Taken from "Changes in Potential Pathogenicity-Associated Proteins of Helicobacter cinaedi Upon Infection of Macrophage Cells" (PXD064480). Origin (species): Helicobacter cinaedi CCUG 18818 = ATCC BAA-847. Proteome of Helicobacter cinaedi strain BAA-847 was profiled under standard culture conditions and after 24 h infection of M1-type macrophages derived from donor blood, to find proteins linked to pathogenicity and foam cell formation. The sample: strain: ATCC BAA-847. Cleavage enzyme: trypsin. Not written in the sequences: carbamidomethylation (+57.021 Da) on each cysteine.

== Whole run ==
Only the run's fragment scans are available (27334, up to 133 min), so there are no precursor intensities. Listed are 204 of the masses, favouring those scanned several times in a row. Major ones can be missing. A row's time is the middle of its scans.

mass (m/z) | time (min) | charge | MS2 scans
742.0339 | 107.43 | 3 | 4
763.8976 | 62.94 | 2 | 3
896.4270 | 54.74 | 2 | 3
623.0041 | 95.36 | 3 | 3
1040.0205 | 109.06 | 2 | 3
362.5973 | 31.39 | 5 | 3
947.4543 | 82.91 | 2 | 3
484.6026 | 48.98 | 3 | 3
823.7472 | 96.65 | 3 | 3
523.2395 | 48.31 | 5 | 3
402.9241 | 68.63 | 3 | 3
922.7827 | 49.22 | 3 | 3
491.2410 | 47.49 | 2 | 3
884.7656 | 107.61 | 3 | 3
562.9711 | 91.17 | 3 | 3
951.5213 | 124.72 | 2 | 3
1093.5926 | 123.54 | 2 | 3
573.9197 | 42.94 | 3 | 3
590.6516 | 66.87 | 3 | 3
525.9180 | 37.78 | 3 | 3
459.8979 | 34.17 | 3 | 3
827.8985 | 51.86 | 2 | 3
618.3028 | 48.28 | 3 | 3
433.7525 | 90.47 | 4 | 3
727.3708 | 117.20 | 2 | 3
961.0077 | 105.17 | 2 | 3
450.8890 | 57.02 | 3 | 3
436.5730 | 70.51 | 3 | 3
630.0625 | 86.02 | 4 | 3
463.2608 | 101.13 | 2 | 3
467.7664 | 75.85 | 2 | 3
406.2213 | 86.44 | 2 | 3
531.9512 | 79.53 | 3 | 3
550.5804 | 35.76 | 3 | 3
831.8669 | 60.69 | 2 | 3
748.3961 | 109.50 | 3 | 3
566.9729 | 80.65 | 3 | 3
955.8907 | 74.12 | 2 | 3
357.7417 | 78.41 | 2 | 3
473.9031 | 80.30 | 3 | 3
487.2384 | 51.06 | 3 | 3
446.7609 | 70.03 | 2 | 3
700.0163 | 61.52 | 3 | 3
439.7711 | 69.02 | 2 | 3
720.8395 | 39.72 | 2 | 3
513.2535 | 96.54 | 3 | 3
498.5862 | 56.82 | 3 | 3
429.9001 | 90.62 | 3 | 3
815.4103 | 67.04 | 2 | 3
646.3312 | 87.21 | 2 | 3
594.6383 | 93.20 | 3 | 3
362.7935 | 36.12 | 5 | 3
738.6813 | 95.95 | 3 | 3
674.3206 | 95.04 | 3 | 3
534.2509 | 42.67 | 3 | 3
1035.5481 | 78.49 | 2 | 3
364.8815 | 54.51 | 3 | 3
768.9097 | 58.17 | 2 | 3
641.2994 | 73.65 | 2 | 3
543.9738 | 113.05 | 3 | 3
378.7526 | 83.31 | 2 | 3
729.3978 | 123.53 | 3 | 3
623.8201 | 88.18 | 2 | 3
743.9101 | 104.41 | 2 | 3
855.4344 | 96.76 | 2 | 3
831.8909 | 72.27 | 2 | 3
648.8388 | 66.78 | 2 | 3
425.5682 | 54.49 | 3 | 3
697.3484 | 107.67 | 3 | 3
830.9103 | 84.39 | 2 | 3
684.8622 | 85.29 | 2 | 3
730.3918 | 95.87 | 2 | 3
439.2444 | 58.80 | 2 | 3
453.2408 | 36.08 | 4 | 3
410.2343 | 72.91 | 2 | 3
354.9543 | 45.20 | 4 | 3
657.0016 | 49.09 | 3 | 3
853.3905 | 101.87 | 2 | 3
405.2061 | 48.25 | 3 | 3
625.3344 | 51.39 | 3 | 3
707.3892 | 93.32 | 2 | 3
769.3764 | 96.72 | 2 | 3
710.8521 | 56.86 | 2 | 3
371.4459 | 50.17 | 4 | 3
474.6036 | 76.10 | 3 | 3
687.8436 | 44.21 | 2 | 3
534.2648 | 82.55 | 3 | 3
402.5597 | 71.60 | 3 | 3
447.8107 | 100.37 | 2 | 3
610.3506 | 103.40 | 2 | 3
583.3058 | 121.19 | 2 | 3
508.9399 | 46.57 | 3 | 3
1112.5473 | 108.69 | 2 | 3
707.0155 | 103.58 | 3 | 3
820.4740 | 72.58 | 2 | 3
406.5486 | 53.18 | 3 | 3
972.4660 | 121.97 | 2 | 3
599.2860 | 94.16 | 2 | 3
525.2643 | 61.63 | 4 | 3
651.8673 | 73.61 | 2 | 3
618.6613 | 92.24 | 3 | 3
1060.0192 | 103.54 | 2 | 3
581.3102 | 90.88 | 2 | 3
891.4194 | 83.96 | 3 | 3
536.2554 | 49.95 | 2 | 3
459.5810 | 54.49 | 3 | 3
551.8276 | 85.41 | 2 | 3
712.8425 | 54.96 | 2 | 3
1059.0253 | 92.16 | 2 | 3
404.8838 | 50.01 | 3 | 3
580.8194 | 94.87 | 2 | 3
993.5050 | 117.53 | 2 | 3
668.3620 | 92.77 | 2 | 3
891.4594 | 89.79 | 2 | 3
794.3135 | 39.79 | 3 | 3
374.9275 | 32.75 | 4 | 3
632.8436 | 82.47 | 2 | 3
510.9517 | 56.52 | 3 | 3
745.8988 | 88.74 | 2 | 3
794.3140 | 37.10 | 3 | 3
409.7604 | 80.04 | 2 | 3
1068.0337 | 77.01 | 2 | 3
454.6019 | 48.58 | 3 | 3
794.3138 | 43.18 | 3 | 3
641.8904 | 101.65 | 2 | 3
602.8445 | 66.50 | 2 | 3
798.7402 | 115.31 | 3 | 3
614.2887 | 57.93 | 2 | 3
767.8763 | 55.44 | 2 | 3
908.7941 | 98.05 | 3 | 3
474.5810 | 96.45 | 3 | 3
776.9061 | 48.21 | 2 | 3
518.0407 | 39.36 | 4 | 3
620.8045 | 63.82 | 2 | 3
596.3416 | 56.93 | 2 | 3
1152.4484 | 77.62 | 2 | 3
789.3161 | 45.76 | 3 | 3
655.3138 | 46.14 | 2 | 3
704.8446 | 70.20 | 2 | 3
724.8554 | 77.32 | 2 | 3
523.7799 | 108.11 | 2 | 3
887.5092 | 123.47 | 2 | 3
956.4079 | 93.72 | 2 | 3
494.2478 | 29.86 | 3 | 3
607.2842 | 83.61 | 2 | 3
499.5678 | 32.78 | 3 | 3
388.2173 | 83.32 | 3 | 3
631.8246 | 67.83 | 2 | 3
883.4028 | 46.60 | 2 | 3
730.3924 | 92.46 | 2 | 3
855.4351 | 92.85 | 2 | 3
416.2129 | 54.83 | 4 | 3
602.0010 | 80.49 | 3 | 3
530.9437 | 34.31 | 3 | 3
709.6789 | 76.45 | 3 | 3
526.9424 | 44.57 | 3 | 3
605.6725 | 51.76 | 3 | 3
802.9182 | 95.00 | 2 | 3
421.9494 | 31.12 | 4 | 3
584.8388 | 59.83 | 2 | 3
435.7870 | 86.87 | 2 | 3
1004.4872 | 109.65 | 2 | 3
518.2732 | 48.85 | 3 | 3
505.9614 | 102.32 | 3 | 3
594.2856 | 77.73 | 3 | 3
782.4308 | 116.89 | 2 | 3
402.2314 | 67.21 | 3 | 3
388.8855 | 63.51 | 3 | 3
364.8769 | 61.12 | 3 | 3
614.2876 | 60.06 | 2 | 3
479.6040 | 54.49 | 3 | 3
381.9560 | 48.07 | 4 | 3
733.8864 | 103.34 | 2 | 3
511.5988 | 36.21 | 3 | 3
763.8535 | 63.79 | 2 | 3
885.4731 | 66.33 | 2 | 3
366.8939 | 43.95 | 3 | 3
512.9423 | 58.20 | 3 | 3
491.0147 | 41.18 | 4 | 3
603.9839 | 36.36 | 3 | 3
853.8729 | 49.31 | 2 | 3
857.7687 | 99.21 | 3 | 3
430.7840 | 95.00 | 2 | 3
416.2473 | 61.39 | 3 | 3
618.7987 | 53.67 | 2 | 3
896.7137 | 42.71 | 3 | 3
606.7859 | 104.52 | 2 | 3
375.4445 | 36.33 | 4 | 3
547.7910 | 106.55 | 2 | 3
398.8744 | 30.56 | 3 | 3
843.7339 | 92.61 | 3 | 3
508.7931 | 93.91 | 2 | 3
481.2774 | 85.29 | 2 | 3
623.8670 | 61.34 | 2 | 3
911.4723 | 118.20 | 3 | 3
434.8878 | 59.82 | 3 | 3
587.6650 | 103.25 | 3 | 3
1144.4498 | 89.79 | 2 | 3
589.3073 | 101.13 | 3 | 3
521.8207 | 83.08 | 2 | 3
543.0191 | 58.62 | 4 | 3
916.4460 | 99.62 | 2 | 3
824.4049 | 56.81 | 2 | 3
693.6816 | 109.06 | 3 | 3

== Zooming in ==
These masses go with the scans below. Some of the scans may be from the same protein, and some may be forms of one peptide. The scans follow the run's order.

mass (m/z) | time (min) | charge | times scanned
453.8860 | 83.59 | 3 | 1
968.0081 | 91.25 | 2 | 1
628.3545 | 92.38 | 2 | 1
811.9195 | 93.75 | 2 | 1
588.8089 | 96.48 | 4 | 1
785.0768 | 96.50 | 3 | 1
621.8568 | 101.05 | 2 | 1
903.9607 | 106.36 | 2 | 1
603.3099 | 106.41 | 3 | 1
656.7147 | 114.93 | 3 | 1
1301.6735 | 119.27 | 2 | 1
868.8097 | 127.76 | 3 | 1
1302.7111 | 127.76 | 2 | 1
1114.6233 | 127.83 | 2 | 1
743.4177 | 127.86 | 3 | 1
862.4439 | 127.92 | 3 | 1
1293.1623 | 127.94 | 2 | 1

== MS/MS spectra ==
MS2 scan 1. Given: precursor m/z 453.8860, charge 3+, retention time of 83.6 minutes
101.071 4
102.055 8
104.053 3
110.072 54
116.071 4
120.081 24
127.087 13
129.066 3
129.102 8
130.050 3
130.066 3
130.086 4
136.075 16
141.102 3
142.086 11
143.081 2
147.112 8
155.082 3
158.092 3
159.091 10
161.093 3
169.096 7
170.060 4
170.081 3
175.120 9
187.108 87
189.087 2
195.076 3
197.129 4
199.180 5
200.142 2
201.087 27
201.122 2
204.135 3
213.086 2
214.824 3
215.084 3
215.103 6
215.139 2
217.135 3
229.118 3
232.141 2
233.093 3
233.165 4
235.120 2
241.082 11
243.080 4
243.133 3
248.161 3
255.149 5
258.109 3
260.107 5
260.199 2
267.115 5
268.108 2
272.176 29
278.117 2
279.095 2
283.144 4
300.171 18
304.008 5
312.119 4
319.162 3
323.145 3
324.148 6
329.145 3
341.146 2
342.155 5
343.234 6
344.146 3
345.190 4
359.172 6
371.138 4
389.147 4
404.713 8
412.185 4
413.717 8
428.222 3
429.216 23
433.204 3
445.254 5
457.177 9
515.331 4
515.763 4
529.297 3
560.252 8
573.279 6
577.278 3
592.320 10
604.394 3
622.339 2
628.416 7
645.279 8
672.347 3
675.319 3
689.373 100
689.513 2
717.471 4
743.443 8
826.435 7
Likeliest peptide: DVDGFHPFNVGR - 0.99
From: Bifunctional protein FolD (folD, A0AAI8MN36)
What each peak is:
mz,ion
175.12,y1
232.14,y2
445.25,y4
592.32,y5
689.37,y6
345.19,y6++
826.44,y7
413.72,y7++
515.76,y9++
573.28,y10++
215.10,b2
158.09,y1-NH3
428.22,y4-NH3
672.35,y6-NH3
312.12,b3-H2O
187.11,a2
235.12,int. HP
342.16,int. GFH
359.17,int. PFN
110.07,imm. H
120.08,imm. F

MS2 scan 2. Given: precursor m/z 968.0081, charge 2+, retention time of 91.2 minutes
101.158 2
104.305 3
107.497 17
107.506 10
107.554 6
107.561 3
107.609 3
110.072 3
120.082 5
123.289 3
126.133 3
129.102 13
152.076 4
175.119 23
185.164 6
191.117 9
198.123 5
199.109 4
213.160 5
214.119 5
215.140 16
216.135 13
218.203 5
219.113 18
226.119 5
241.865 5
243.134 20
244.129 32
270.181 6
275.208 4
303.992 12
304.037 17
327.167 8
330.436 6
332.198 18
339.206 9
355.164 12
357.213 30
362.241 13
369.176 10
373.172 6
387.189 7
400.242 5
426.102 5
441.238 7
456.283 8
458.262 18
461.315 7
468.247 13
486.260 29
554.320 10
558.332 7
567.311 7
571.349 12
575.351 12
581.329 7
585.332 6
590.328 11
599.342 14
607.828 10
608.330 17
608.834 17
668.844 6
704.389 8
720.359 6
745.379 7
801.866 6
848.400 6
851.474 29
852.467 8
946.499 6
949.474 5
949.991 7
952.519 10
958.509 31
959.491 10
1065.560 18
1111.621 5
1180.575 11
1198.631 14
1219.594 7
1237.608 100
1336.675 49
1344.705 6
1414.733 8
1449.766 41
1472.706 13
Likeliest peptide: LESGVLVGDVDFENVSKK - 0.99
From: Bifunctional protein FolD (folD, A0AAI8MN36)
What each peak is:
mz,ion
275.21,y2
362.24,y3
461.32,y4
575.35,y5
704.39,y6
851.47,y7
1065.56,y9
1180.58,y10
1237.61,y11
1336.68,y12
668.84,y12++
1449.77,y13
243.13,b2
387.19,b4
486.26,b5
599.34,b6
129.10,y1-H2O
558.33,y5-NH3
949.47,y8-NH3
1219.59,y11-H2O
369.18,b4-H2O
468.25,b5-H2O
581.33,b6-H2O
215.14,a2
458.26,a5
571.35,a6
959.49,precursor-NH3++
185.16,int. VL-CO
198.12,int. SK-H2O
213.16,int. VL
214.12,int. NV
216.14,int. SK
226.12,int. SGV-H2O
244.13,int. SGV
270.18,int. GVL
357.21,int. SGVL
373.17,int. ESGV
120.08,imm. F

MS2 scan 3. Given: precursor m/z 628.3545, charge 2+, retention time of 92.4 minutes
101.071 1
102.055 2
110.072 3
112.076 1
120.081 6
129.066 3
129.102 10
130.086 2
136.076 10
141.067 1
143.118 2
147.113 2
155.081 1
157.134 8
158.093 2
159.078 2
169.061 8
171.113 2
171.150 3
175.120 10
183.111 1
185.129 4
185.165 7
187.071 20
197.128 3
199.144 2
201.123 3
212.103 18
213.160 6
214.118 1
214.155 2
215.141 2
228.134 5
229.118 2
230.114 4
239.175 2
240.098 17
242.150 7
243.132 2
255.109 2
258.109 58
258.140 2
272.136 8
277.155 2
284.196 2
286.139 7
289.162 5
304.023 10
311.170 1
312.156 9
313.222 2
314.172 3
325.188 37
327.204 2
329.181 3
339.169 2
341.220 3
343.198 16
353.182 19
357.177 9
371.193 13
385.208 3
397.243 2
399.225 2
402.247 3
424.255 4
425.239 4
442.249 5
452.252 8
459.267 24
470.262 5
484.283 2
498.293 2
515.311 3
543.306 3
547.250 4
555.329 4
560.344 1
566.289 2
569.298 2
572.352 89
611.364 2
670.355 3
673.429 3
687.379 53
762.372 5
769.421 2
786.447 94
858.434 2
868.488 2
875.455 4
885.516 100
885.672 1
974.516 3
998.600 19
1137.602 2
Likeliest peptide: EGAIVVDIGINR - 0.99
From: Bifunctional protein FolD (folD, A0AAI8MN36)
What each peak is:
mz,ion
175.12,y1
289.16,y2
402.25,y3
459.27,y4
572.35,y5
687.38,y6
786.45,y7
885.52,y8
998.60,y9
187.07,b2
258.11,b3
371.19,b4
470.26,b5
158.09,y1-NH3
272.14,y2-NH3
555.33,y5-NH3
670.36,y6-NH3
769.42,y7-NH3
868.49,y8-NH3
169.06,b2-H2O
240.10,b3-H2O
353.18,b4-H2O
452.25,b5-H2O
102.06,a1
159.08,a2
230.11,a3
343.20,a4
101.07,int. GA-CO
129.07,int. GA
143.12,int. IG-CO
157.13,int. AI-CO
171.11,int. IG
171.15,int. VV-CO
185.13,int. AI
185.17,int. IV-CO
199.14,int. VV
201.12,int. DI-CO
213.16,int. IV
228.13,int. IN
229.12,int. DI
242.15,int. GAI
284.20,int. AIV
286.14,int. DIG
314.17,int. VVD
341.22,int. GAIV
385.21,int. VDIG
399.23,int. DIGI

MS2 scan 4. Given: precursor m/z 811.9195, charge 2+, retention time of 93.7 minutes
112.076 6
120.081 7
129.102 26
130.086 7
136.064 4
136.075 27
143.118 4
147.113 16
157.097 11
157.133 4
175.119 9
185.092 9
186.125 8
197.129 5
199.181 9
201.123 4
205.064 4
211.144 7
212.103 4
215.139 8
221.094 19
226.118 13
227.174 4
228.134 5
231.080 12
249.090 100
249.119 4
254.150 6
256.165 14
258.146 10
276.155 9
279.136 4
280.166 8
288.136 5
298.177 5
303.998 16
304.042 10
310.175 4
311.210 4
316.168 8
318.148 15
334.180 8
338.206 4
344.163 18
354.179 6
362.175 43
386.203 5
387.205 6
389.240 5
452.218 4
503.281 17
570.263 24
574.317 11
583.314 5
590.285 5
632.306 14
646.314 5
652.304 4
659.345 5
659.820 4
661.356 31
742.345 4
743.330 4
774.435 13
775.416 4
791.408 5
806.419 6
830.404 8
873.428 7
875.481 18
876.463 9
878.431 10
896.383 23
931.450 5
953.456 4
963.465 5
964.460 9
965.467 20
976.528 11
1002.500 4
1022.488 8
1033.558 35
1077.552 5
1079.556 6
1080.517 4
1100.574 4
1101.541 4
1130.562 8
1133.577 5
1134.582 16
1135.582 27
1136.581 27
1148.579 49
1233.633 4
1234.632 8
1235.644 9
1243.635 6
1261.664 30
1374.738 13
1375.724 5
Likeliest peptide: M[+15.9949]TLLDGTTLSANIEK - 0.99
From: Bifunctional protein FolD (folD, A0AAI8MN36)
What each peak is:
mz,ion
147.11,y1
276.16,y2
389.24,y3
503.28,y4
574.32,y5
661.36,y6
774.44,y7
875.48,y8
976.53,y9
1033.56,y10
1148.58,y11
1261.66,y12
1374.74,y13
249.09,b2
362.18,b3
590.29,b5
129.10,y1-H2O
130.09,y1-NH3
258.15,y2-H2O
1130.56,y11-H2O
185.09,b2-CH4SO
231.08,b2-H2O
298.18,b3-CH4SO
344.16,b3-H2O
221.09,a2
334.18,a3
197.13,int. TL-H2O
199.18,int. LL-CO
201.12,int. LS
215.14,int. TL
227.17,int. LL
228.13,int. NI
386.20,int. LSAN

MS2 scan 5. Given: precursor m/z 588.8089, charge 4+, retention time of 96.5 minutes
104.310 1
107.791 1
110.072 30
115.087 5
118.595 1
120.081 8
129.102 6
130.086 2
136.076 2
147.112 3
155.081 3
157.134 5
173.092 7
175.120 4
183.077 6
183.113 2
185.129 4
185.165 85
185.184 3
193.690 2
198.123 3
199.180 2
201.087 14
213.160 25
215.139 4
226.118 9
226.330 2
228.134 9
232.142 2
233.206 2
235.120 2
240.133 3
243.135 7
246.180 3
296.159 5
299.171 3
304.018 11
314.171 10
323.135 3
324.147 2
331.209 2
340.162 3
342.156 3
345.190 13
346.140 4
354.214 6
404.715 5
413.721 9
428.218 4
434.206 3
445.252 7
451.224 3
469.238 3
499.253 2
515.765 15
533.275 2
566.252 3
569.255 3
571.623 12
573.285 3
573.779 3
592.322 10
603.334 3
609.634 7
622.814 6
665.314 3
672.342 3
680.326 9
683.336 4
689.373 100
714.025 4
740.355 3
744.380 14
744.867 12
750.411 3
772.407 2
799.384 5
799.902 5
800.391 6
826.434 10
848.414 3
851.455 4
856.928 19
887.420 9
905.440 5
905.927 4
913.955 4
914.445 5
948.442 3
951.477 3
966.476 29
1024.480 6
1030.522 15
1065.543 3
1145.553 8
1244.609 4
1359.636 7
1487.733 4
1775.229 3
Compared with scan 1, this peptide measures about 992.57 Da heavier. Recurring here: scan 1's y4, y5, y6, y6++, y7, y7++, y9++ and y10++.
Likeliest peptide: VLEAINPQKDVDGFHPFNVGR - 0.99
From: Bifunctional protein FolD (folD, A0AAI8MN36)
What each peak is:
mz,ion
175.12,y1
232.14,y2
331.21,y3
445.25,y4
592.32,y5
689.37,y6
345.19,y6++
826.43,y7
413.72,y7++
1030.52,y9
515.77,y9++
1145.55,y10
573.29,y10++
1244.61,y11
622.81,y11++
1359.64,y12
680.33,y12++
1487.73,y13
744.38,y13++
856.93,y15++
571.62,y15+++
913.96,y16++
609.63,y16+++
714.03,y19+++
213.16,b2
672.34,y6-NH3
848.41,y15-NH3++
905.44,y16-NH3++
185.17,a2
157.13,int. AI-CO
173.09,int. EA-CO
183.08,int. EA-H2O
185.13,int. AI
198.12,int. PQ-CO
201.09,int. EA
215.14,int. LE-CO
226.12,int. PQ
228.13,int. IN
235.12,int. HP
243.14,int. LE
296.16,int. LEA-H2O
299.17,int. AIN
314.17,int. LEA
340.16,int. NPQ
342.16,int. GFH
354.21,int. PQK
428.22,int. EAIN
469.24,int. PQKD
683.34,int. PQKDVD
110.07,imm. H
120.08,imm. F

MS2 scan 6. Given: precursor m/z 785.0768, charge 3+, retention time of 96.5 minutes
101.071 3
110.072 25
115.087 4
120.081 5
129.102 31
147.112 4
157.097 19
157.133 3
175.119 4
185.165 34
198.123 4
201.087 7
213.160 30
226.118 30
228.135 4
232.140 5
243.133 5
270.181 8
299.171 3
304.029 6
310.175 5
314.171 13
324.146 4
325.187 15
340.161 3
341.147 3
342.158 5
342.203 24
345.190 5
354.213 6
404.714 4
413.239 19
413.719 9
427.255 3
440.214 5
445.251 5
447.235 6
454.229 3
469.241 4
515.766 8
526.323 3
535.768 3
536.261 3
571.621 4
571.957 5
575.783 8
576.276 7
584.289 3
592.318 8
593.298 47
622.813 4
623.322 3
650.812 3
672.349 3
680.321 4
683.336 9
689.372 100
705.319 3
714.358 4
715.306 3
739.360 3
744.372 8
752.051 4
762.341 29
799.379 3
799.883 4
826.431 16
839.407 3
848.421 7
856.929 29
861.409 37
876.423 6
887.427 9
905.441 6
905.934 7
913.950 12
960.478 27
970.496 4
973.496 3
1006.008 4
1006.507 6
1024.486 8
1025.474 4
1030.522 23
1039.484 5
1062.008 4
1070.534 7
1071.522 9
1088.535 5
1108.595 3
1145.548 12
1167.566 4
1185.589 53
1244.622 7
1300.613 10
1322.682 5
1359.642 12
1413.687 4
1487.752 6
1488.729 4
Likeliest peptide: VLEAINPQKDVDGFHPFNVGR at M+1 - 0.99
From: Bifunctional protein FolD (folD, A0AAI8MN36)
What each peak is:
mz,ion
175.12,y1
232.14,y2
445.25,y4
592.32,y5
689.37,y6
345.19,y6++
826.43,y7
413.72,y7++
973.50,y8
1030.52,y9
515.77,y9++
1145.55,y10
1244.62,y11
622.81,y11++
1359.64,y12
680.32,y12++
1487.75,y13
744.37,y13++
856.93,y15++
913.95,y16++
970.50,y17++
1006.01,y18++
1070.53,y19++
213.16,b2
342.20,b3
413.24,b4
526.32,b5
1108.60,b10
1322.68,b12
672.35,y6-NH3
799.88,y14-NH3++
848.42,y15-NH3++
905.44,y16-NH3++
1062.01,y19-NH3++
185.17,a2
129.10,int. VG-CO
157.10,int. VG
198.12,int. PQ-CO
201.09,int. EA
226.12,int. PQ
228.14,int. IN
243.13,int. LE
299.17,int. AIN
314.17,int. LEA
325.19,int. INP
340.16,int. NPQ
342.16,int. GFH
354.21,int. PQK
427.26,int. LEAI
469.24,int. PQKD
683.34,int. PQKDVD
101.07,imm. Q
110.07,imm. H
120.08,imm. F
1006.51,y18++ isotope

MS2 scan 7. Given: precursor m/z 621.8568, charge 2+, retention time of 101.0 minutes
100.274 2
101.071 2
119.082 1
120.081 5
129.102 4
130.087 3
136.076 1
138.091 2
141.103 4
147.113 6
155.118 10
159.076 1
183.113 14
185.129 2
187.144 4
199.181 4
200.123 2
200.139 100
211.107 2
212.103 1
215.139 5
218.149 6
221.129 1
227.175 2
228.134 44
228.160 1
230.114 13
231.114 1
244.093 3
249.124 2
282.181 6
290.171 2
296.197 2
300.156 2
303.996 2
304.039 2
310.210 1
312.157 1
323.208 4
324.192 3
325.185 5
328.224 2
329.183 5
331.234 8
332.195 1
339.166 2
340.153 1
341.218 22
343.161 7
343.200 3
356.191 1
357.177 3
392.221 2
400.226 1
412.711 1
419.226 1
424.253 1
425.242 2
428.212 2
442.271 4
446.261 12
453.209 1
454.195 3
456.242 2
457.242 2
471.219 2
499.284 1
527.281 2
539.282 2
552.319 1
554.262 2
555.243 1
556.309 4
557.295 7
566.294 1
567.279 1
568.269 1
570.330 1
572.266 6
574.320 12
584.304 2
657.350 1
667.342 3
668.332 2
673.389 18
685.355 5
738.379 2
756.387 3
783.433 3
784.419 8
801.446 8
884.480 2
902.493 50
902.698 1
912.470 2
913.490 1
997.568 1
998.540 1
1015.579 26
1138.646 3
Likeliest peptide: NLITQVQDLAK - 0.99
From: Bifunctional protein FolD (folD, A0AAI8MN36)
What each peak is:
mz,ion
147.11,y1
218.15,y2
331.23,y3
446.26,y4
574.32,y5
673.39,y6
801.45,y7
902.49,y8
1015.58,y9
228.13,b2
341.22,b3
570.33,b5
912.47,b8
129.10,y1-H2O
130.09,y1-NH3
556.31,y5-H2O
557.30,y5-NH3
783.43,y7-H2O
784.42,y7-NH3
392.22,y7-H2O++
884.48,y8-H2O
997.57,y9-H2O
499.28,y9-H2O++
211.11,b2-NH3
323.21,b3-H2O
324.19,b3-NH3
424.25,b4-H2O
425.24,b4-NH3
552.32,b5-H2O
200.14,a2
185.13,int. LA
187.14,int. IT-CO
199.18,int. LI-CO
212.10,int. TQ-H2O
215.14,int. IT
227.18,int. LI
230.11,int. TQ
244.09,int. QD
300.16,int. DLA
310.21,int. LIT-H2O
325.19,int. ITQ-H2O
328.22,int. LIT
329.18,int. TQV
343.16,int. VQD
343.20,int. ITQ
356.19,int. QVQ
357.18,int. QDL
428.21,int. QDLA
456.24,int. VQDL
457.24,int. TQVQ
471.22,int. QVQD
101.07,imm. Q
231.11,int. TQ isotope

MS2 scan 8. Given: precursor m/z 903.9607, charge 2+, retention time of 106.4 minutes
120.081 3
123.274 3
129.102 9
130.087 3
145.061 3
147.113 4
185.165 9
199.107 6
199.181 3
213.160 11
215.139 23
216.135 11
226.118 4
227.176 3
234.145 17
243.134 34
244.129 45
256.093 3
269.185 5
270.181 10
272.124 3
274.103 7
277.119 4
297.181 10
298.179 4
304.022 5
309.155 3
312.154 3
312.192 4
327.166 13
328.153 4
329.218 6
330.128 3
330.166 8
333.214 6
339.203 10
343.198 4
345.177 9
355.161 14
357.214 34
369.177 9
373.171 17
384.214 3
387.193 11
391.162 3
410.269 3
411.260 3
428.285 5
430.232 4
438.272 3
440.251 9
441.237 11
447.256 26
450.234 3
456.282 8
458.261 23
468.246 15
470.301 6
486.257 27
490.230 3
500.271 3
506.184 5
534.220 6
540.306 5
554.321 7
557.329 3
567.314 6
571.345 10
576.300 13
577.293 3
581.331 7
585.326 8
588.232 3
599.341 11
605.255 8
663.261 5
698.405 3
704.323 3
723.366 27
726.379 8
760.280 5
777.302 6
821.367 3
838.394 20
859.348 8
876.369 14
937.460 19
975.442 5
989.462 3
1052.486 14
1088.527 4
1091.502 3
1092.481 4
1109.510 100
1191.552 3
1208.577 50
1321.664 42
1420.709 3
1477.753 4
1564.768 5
Compared with scan 2, the neutral mass is about 128.09 Da lighter. The peaks in common include scan 2's b2, b5 and b6. Moved by the same mass: that scan's y2 to 147.11 (y1 here), y3 to 234.15 (y2 here), y4 to 333.21 (y3 here), y5 to 447.26 (y4 here), y6 to 576.30 (y5 here).
Likeliest peptide: LESGVLVGDVDFENVSK - 0.99
From: Bifunctional protein FolD (folD, A0AAI8MN36)
What each peak is:
mz,ion
147.11,y1
234.15,y2
333.21,y3
447.26,y4
576.30,y5
723.37,y6
838.39,y7
937.46,y8
1052.49,y9
1109.51,y10
1208.58,y11
1321.66,y12
1477.75,y14
1564.77,y15
243.13,b2
330.17,b3
486.26,b5
599.34,b6
698.41,b7
129.10,y1-H2O
130.09,y1-NH3
216.14,y2-H2O
430.23,y4-NH3
821.37,y7-NH3
1091.50,y10-H2O
1092.48,y10-NH3
1191.55,y11-NH3
312.15,b3-H2O
369.18,b4-H2O
468.25,b5-H2O
581.33,b6-H2O
215.14,a2
458.26,a5
571.35,a6
145.06,int. SG
185.17,int. VL-CO
213.16,int. VL
226.12,int. SGV-H2O
244.13,int. SGV
256.09,int. ESG-H2O
270.18,int. GVL
272.12,int. VGD
274.10,int. ESG
277.12,int. FE
330.13,int. DVD
357.21,int. SGVL
373.17,int. ESGV
391.16,int. FEN
490.23,int. FENV
506.18,int. DFEN
120.08,imm. F

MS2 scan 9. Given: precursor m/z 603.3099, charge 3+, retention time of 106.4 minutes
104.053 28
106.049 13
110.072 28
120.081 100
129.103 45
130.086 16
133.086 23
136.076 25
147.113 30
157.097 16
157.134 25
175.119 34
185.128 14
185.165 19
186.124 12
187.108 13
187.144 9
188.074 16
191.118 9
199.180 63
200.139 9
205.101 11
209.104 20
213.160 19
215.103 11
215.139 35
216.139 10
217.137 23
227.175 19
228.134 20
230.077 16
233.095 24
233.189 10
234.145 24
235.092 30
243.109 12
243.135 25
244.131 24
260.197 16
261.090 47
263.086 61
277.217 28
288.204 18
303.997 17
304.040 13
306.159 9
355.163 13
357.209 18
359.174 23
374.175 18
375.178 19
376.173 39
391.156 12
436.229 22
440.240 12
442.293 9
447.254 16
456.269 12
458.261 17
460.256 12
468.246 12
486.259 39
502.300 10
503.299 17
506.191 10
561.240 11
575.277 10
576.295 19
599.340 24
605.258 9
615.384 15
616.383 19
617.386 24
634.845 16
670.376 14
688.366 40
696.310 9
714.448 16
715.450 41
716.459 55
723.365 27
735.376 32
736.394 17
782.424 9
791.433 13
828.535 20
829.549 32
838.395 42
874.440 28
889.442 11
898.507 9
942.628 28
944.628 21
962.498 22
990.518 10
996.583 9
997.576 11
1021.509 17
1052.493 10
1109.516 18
Likeliest peptide: LESGVLVGDVDFENVSK at M+1 - 0.99
From: Bifunctional protein FolD (folD, A0AAI8MN36)
What each peak is:
mz,ion
147.11,y1
234.15,y2
447.25,y4
576.30,y5
723.37,y6
838.40,y7
1052.49,y9
1109.52,y10
243.14,b2
486.26,b5
599.34,b6
129.10,y1-H2O
130.09,y1-NH3
468.25,b5-H2O
215.14,a2
458.26,a5
244.13,int. SGV
506.19,int. DFEN
120.08,imm. F

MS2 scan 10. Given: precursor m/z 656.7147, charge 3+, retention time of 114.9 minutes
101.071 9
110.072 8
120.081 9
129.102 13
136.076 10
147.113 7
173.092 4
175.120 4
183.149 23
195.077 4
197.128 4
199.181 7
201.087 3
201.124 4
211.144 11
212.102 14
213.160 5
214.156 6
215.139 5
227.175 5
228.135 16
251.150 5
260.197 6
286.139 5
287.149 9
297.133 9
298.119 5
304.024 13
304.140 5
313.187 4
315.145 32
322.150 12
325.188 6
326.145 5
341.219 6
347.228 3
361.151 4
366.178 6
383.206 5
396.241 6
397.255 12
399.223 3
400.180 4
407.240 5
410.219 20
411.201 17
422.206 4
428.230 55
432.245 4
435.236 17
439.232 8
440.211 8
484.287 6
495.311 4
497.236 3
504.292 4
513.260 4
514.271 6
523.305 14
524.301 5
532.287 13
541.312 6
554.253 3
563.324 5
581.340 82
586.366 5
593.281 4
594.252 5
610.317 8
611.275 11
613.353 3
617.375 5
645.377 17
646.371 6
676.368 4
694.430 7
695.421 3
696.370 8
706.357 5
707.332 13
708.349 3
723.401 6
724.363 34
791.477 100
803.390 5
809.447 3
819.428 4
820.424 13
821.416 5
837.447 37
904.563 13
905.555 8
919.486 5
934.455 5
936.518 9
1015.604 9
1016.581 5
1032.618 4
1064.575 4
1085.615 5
Likeliest peptide: NPNIDGILVQLPLPSHIK - 0.99
From: Bifunctional protein FolD (folD, A0AAI8MN36)
What each peak is:
mz,ion
147.11,y1
260.20,y2
397.26,y3
484.29,y4
581.34,y5
694.43,y6
791.48,y7
396.24,y7++
904.56,y8
1032.62,y9
212.10,b2
326.15,b3
439.23,b4
554.25,b5
611.28,b6
724.36,b7
837.45,b8
936.52,b9
1064.58,b10
129.10,y1-H2O
563.32,y5-H2O
1015.60,y9-NH3
195.08,b2-NH3
422.21,b4-NH3
594.25,b6-NH3
706.36,b7-H2O
707.33,b7-NH3
819.43,b8-H2O
820.42,b8-NH3
919.49,b9-NH3
696.37,a7
809.45,a8
183.15,int. LP-CO
199.18,int. IL-CO
211.14,int. LP
213.16,int. LV
227.18,int. IL
228.14,int. NI
251.15,int. HI
286.14,int. IDG
304.14,int. PSH-H2O
322.15,int. PSH
325.19,int. PNI
341.22,int. LVQ
399.22,int. IDGI
400.18,int. NIDG
435.24,int. LPSH
440.21,int. PNID
497.24,int. PNIDG
532.29,int. PLPSH
610.32,int. PNIDGI
101.07,imm. Q
110.07,imm. H

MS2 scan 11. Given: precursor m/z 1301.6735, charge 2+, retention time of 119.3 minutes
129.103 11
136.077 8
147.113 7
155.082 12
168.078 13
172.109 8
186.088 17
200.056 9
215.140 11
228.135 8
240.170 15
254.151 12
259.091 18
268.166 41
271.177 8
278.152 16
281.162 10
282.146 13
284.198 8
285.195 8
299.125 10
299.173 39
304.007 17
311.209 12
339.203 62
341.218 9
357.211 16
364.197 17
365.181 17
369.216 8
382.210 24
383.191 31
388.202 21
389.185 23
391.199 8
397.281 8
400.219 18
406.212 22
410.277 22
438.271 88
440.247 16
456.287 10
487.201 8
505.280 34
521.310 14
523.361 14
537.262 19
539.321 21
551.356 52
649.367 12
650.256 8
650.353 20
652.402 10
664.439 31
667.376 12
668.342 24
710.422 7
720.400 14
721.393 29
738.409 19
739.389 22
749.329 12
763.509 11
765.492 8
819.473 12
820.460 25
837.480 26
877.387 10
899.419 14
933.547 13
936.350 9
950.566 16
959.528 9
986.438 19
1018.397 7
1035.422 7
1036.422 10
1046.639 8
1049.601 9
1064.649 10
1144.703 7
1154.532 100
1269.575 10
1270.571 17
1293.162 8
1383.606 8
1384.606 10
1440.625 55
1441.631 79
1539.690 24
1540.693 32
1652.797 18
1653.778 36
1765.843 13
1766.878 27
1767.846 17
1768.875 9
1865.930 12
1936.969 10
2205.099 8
Likeliest peptide: QGITPGLAVILVGNDPASCAYVQMK - 0.99
From: Bifunctional protein FolD (folD, A0AAI8MN36)
What each peak is:
mz,ion
147.11,y1
278.15,y2
406.21,y3
505.28,y4
668.34,y5
739.39,y6
899.42,y7
986.44,y8
1154.53,y10
1269.58,y11
1383.61,y12
1440.63,y13
1539.69,y14
1652.80,y15
1765.84,y16
186.09,b2
299.17,b3
400.22,b4
667.38,b7
738.41,b8
837.48,b9
950.57,b10
129.10,y1-H2O
388.20,y3-H2O
389.19,y3-NH3
168.08,b2-H2O
281.16,b3-H2O
282.15,b3-NH3
382.21,b4-H2O
383.19,b4-NH3
537.26,b6-NH3
649.37,b7-H2O
650.35,b7-NH3
720.40,b8-H2O
721.39,b8-NH3
819.47,b9-H2O
820.46,b9-NH3
933.55,b10-NH3
1046.64,b11-NH3
1144.70,b12-H2O
271.18,a3
710.42,a8
1293.16,precursor-NH3++
155.08,int. PG
215.14,int. IT
228.14,int. VQ
268.17,int. PGL
284.20,int. LAV
339.20,int. PGLA
341.22,int. GLAV
369.22,int. GITP
391.20,int. YVQ
397.28,int. LAVI
438.27,int. PGLAV
551.36,int. PGLAVI
650.26,int. PASCAY
136.08,imm. Y
1384.61,y12 isotope
1441.63,y13 isotope
1540.69,y14 isotope

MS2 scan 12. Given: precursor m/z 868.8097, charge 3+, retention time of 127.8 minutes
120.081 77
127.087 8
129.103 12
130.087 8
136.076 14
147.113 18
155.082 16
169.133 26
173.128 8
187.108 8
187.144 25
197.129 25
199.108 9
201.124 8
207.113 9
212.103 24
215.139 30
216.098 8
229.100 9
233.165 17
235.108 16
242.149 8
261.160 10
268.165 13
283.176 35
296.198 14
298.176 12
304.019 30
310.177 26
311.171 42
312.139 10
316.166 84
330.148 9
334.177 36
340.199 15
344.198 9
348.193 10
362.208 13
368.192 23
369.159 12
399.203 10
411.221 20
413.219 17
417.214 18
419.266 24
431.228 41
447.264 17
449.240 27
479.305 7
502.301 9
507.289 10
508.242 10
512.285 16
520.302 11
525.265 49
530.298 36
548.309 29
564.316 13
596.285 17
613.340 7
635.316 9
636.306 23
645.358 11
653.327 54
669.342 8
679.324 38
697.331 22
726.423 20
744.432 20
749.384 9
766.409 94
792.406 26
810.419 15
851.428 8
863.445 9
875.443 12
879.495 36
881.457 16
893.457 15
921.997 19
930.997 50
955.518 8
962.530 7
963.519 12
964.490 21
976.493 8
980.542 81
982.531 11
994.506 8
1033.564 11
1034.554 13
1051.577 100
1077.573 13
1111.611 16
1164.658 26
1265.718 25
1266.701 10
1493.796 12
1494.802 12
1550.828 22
Likeliest peptide: VSFITPVPGGVGPMTIATLLQNTYK - 0.99
From: Bifunctional protein FolD (folD, A0AAI8MN36)
What each peak is:
mz,ion
147.11,y1
310.18,y2
411.22,y3
525.27,y4
653.33,y5
766.41,y6
879.50,y7
980.54,y8
1051.58,y9
1164.66,y10
1265.72,y11
1493.80,y13
1550.83,y14
931.00,y18++
187.11,b2
334.18,b3
447.26,b4
548.31,b5
645.36,b6
744.43,b7
955.52,b10
1111.61,b12
129.10,y1-H2O
130.09,y1-NH3
508.24,y4-NH3
635.32,y5-H2O
636.31,y5-NH3
749.38,y6-NH3
962.53,y8-H2O
963.52,y8-NH3
1033.56,y9-H2O
1034.55,y9-NH3
922.00,y18-H2O++
316.17,b3-H2O
530.30,b5-H2O
726.42,b7-H2O
419.27,a4
127.09,int. PG-CO
155.08,int. PG
169.13,int. PV-CO
187.14,int. IT-CO
197.13,int. PV
199.11,int. TP
207.11,int. SF-CO
212.10,int. PGG
215.14,int. IT
216.10,int. NT
229.10,int. PM
233.17,int. FI-CO
235.11,int. SF
242.15,int. LQ
261.16,int. FI
298.18,int. TPV
311.17,int. VPGG
312.14,int. PMT-H2O
330.15,int. PMT
344.20,int. FIT-H2O
348.19,int. SFI
362.21,int. FIT
368.19,int. PGGVG
417.21,int. MTIA
449.24,int. SFIT
120.08,imm. F
136.08,imm. Y
1494.80,y13 isotope

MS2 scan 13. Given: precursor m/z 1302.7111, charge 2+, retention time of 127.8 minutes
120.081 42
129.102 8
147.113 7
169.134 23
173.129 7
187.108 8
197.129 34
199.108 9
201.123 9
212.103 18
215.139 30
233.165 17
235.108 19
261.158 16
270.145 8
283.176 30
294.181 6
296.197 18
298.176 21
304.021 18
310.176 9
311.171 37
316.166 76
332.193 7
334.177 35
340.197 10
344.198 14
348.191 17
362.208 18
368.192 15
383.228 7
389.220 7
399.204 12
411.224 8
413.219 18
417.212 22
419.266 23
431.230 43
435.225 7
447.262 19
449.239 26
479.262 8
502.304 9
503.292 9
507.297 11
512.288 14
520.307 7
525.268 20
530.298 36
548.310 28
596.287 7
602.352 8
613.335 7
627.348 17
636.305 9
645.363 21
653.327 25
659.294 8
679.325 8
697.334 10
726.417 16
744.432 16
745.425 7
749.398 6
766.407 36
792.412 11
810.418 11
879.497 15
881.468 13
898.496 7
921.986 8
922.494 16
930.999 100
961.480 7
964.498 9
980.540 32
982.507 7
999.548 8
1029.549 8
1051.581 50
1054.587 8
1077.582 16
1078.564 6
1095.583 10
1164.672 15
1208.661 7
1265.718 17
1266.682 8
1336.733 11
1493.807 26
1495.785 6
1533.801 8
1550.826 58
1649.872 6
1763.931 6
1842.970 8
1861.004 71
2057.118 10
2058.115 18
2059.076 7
Same neutral mass as scan 12, in a different charge state and at about the same time. The peaks in common include that scan's y7, y8, y9, y10, y11, y13, y14 and y18++.
Likeliest peptide: VSFITPVPGGVGPMTIATLLQNTYK - 0.99
From: Bifunctional protein FolD (folD, A0AAI8MN36)
What each peak is:
mz,ion
147.11,y1
310.18,y2
411.22,y3
525.27,y4
653.33,y5
766.41,y6
879.50,y7
980.54,y8
1051.58,y9
1164.67,y10
1265.72,y11
1493.81,y13
1550.83,y14
1649.87,y15
1763.93,y17
1861.00,y18
931.00,y18++
2057.12,y20
187.11,b2
334.18,b3
447.26,b4
548.31,b5
645.36,b6
744.43,b7
898.50,b9
1054.59,b11
1208.66,b13
129.10,y1-H2O
636.31,y5-NH3
1533.80,y14-NH3
1842.97,y18-H2O
921.99,y18-H2O++
922.49,y18-NH3++
316.17,b3-H2O
530.30,b5-H2O
627.35,b6-H2O
726.42,b7-H2O
419.27,a4
169.13,int. PV-CO
197.13,int. PV
199.11,int. TP
212.10,int. PGG
215.14,int. IT
233.17,int. FI-CO
235.11,int. SF
261.16,int. FI
294.18,int. PVP
298.18,int. TPV
311.17,int. VPGG
344.20,int. FIT-H2O
348.19,int. SFI
362.21,int. FIT
368.19,int. PGGVG
449.24,int. SFIT
507.30,int. PVPGGV
120.08,imm. F
2058.12,y20 isotope

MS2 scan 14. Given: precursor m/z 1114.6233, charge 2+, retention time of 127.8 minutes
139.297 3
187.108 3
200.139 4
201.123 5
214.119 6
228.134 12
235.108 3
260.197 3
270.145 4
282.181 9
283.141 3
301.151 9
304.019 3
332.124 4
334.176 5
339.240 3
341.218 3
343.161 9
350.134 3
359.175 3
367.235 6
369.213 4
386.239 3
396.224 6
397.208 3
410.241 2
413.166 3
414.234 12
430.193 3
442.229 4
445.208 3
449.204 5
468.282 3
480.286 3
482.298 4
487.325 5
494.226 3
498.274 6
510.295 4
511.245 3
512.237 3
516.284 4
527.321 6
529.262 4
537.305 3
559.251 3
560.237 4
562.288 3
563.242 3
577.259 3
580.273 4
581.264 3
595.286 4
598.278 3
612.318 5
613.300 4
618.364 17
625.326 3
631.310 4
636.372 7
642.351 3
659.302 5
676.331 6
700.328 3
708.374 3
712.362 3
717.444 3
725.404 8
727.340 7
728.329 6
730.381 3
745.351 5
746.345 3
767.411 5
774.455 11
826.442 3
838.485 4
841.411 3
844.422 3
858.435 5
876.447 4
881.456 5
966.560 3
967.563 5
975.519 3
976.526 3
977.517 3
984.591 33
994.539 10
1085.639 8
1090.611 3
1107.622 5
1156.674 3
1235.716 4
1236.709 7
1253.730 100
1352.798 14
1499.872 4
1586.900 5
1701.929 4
Likeliest peptide: LSVNLDSFVPATPLGVMNLLK - 0.99
From: Bifunctional protein FolD (folD, A0AAI8MN36)
What each peak is:
mz,ion
260.20,y2
487.33,y4
618.36,y5
774.46,y7
984.59,y9
1085.64,y10
1156.67,y11
1253.73,y12
1352.80,y13
1499.87,y14
1586.90,y15
1701.93,y16
201.12,b2
414.23,b4
527.32,b5
642.35,b6
876.45,b8
975.52,b9
967.56,y9-NH3
1235.72,y12-H2O
1236.71,y12-NH3
282.18,b3-H2O
396.22,b4-H2O
397.21,b4-NH3
510.30,b5-NH3
625.33,b6-NH3
858.44,b8-H2O
386.24,a4
187.11,int. SV
200.14,int. NL-CO
214.12,int. VN
228.13,int. NL
235.11,int. SF
270.15,int. PAT
283.14,int. SVN-H2O
301.15,int. SVN
332.12,int. DSF-H2O
334.18,int. SFV
341.22,int. NLL
343.16,int. NLD
350.13,int. DSF
359.18,int. MNL
367.24,int. PLGV
369.21,int. VPAT
430.19,int. NLDS
442.23,int. VNLD
449.20,int. DSFV
480.29,int. PATPL
498.27,int. PLGVM
537.31,int. PATPLG
612.32,int. PLGVMN
976.53,b9 isotope

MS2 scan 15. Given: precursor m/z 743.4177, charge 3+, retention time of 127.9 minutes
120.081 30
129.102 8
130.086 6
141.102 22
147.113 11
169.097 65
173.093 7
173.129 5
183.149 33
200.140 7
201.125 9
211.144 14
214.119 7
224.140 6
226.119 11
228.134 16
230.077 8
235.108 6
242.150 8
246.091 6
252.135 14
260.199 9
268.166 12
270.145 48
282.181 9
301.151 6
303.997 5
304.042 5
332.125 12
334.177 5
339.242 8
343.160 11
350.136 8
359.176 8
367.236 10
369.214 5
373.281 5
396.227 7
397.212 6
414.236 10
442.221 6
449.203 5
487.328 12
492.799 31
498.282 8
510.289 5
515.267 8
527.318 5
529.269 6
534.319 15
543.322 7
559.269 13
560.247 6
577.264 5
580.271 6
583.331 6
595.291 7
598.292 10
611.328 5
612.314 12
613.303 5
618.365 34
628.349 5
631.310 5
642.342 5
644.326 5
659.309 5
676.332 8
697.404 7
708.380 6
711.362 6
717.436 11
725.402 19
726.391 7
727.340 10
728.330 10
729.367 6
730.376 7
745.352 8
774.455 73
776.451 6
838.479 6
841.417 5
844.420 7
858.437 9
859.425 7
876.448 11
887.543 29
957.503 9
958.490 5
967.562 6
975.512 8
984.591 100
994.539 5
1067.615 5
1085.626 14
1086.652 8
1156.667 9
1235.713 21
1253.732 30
The same neutral mass as scan 14, in a different charge state and at about the same time. Recurring here: scan 14's y2, y4, y5, y7, y9, y10, y11 and y12.
Likeliest peptide: LSVNLDSFVPATPLGVMNLLK - 0.99
From: Bifunctional protein FolD (folD, A0AAI8MN36)
What each peak is:
mz,ion
147.11,y1
260.20,y2
373.28,y3
487.33,y4
618.37,y5
717.44,y6
774.46,y7
887.54,y8
984.59,y9
492.80,y9++
1085.63,y10
543.32,y10++
1156.67,y11
1253.73,y12
201.13,b2
414.24,b4
527.32,b5
642.34,b6
729.37,b7
876.45,b8
975.51,b9
129.10,y1-H2O
130.09,y1-NH3
967.56,y9-NH3
1067.62,y10-H2O
534.32,y10-H2O++
1235.71,y12-H2O
282.18,b3-H2O
396.23,b4-H2O
397.21,b4-NH3
510.29,b5-NH3
711.36,b7-H2O
858.44,b8-H2O
859.43,b8-NH3
957.50,b9-H2O
958.49,b9-NH3
173.13,a2
141.10,int. PA-CO
169.10,int. PA
173.09,int. AT
183.15,int. PL-CO
200.14,int. NL-CO
211.14,int. PL
214.12,int. VN
228.13,int. NL
235.11,int. SF
246.09,int. MN
252.14,int. PAT-H2O
268.17,int. VPA
270.15,int. PAT
301.15,int. SVN
332.13,int. DSF-H2O
334.18,int. SFV
343.16,int. NLD
350.14,int. DSF
359.18,int. MNL
367.24,int. PLGV
369.21,int. VPAT
449.20,int. DSFV
612.31,int. PLGVMN
120.08,imm. F

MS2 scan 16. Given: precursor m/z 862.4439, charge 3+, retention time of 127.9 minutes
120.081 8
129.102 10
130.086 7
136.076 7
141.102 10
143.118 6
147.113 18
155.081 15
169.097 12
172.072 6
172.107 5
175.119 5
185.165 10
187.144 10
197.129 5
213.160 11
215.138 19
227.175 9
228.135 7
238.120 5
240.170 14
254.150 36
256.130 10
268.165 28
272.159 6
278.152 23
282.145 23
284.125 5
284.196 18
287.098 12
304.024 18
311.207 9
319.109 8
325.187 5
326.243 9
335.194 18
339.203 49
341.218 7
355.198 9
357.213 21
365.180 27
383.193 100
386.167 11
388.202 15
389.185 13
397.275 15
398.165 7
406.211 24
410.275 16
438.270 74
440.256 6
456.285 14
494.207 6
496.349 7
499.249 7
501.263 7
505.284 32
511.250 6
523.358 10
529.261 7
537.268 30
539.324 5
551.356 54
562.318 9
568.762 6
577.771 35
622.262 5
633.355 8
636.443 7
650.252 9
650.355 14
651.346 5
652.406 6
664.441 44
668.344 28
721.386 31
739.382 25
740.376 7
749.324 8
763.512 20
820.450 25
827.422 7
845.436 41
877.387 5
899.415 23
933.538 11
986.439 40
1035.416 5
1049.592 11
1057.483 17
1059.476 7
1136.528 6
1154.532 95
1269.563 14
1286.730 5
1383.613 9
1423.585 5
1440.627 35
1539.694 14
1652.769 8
Compared with scan 11, this peptide measures about 17.02 Da lighter. Recurring here: scan 11's y7, y8, y10, y11, y12, y13, y14 and y15. Moved by the same mass: that scan's b3 to 282.15, b4 to 383.19, b7 to 650.36, b8 to 721.39, b9 to 820.45.
Likeliest peptide: [-17.0265]-QGITPGLAVILVGNDPASCAYVQMK - 0.99
From: Bifunctional protein FolD (folD, A0AAI8MN36)
What each peak is:
mz,ion
147.11,y1
278.15,y2
406.21,y3
505.28,y4
668.34,y5
739.38,y6
899.42,y7
986.44,y8
1057.48,y9
1154.53,y10
577.77,y10++
1269.56,y11
1383.61,y12
1440.63,y13
1539.69,y14
1652.77,y15
282.15,b3
383.19,b4
537.27,b6
650.36,b7
721.39,b8
820.45,b9
933.54,b10
129.10,y1-H2O
130.09,y1-NH3
388.20,y3-H2O
389.19,y3-NH3
1136.53,y10-H2O
568.76,y10-H2O++
1423.59,y13-NH3
365.18,b4-H2O
254.15,a3
355.20,a4
141.10,int. PA-CO
155.08,int. PG
169.10,int. PA
172.07,int. GN
185.17,int. VI-CO
187.14,int. IT-CO
197.13,int. IT-H2O
213.16,int. VI
215.14,int. IT
227.18,int. IL
228.14,int. VQ
238.12,int. TPG-H2O
256.13,int. TPG
268.17,int. PGL
272.16,int. GIT
284.13,int. DPA
284.20,int. LAV
287.10,int. GND
319.11,int. ASC
326.24,int. VIL
339.20,int. PGLA
341.22,int. GLAV
386.17,int. VGND
398.17,int. NDPA
438.27,int. PGLAV
494.21,int. CAYV
551.36,int. PGLAVI
136.08,imm. Y

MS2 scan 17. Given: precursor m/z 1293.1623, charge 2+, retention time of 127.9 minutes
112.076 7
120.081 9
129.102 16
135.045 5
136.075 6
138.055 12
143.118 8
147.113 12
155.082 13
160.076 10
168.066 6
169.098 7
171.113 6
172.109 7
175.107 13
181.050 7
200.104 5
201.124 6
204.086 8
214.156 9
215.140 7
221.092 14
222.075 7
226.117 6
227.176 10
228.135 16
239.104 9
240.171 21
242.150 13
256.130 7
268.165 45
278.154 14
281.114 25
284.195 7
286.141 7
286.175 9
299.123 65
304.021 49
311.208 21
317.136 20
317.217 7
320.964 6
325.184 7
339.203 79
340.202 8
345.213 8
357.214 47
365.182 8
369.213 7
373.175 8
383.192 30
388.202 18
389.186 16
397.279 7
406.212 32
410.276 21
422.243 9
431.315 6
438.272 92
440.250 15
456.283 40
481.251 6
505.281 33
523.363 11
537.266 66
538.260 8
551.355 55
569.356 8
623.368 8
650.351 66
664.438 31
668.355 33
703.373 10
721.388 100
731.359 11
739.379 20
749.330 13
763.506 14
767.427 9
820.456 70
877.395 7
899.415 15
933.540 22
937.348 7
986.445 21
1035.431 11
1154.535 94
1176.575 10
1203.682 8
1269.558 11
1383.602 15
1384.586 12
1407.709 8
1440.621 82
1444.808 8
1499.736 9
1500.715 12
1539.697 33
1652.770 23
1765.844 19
Same neutral mass as scan 16, in a different charge state and at about the same time. The peaks in common include scan 16's y7, y8, y10, y11, y12, y13, y14 and y15.
Likeliest peptide: [-17.0265]-QGITPGLAVILVGNDPASCAYVQMK - 0.99
From: Bifunctional protein FolD (folD, A0AAI8MN36)
What each peak is:
mz,ion
147.11,y1
278.15,y2
406.21,y3
505.28,y4
739.38,y6
899.42,y7
986.45,y8
1154.54,y10
1269.56,y11
1383.60,y12
1440.62,y13
1539.70,y14
1652.77,y15
1765.84,y16
383.19,b4
537.27,b6
650.35,b7
721.39,b8
820.46,b9
933.54,b10
129.10,y1-H2O
388.20,y3-H2O
389.19,y3-NH3
365.18,b4-H2O
703.37,b8-H2O
143.12,int. GI-CO
155.08,int. PG
169.10,int. PA
171.11,int. GI
215.14,int. IT
227.18,int. IL
228.14,int. VQ
242.15,int. GLA
256.13,int. TPG
268.17,int. PGL
284.20,int. LAV
339.20,int. PGLA
369.21,int. GITP
397.28,int. LAVI
438.27,int. PGLAV
551.36,int. PGLAVI
136.08,imm. Y

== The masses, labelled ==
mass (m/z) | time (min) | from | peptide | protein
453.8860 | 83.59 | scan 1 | DVDGFHPFNVGR | folD
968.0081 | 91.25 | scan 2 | LESGVLVGDVDFENVSKK | folD
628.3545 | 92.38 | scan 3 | EGAIVVDIGINR | folD
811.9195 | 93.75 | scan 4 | M[+15.9949]TLLDGTTLSANIEK | folD
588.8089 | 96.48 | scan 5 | VLEAINPQKDVDGFHPFNVGR | folD
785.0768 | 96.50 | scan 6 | VLEAINPQKDVDGFHPFNVGR at M+1 | folD
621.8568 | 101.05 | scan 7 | NLITQVQDLAK | folD
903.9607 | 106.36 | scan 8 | LESGVLVGDVDFENVSK | folD
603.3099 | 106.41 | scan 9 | LESGVLVGDVDFENVSK at M+1 | folD
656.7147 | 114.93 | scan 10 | NPNIDGILVQLPLPSHIK | folD
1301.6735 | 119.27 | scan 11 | QGITPGLAVILVGNDPASCAYVQMK | folD
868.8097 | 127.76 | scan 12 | VSFITPVPGGVGPMTIATLLQNTYK | folD
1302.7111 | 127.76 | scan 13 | VSFITPVPGGVGPMTIATLLQNTYK | folD
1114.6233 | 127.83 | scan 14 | LSVNLDSFVPATPLGVMNLLK | folD
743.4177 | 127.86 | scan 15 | LSVNLDSFVPATPLGVMNLLK | folD
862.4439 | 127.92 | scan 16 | [-17.0265]-QGITPGLAVILVGNDPASCAYVQMK | folD
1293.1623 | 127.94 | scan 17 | [-17.0265]-QGITPGLAVILVGNDPASCAYVQMK | folD

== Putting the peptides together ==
- Scans 1, 2, 3, 4, 5, 6, 7, 8, 9, 10, 11, 12, 13, 14, 15, 16 and 17: 11 peptides of Bifunctional protein FolD (folD, A0AAI8MN36). These scans cover residues 1-51, 86-103, 107-148 and 220-274 of its 284 residues.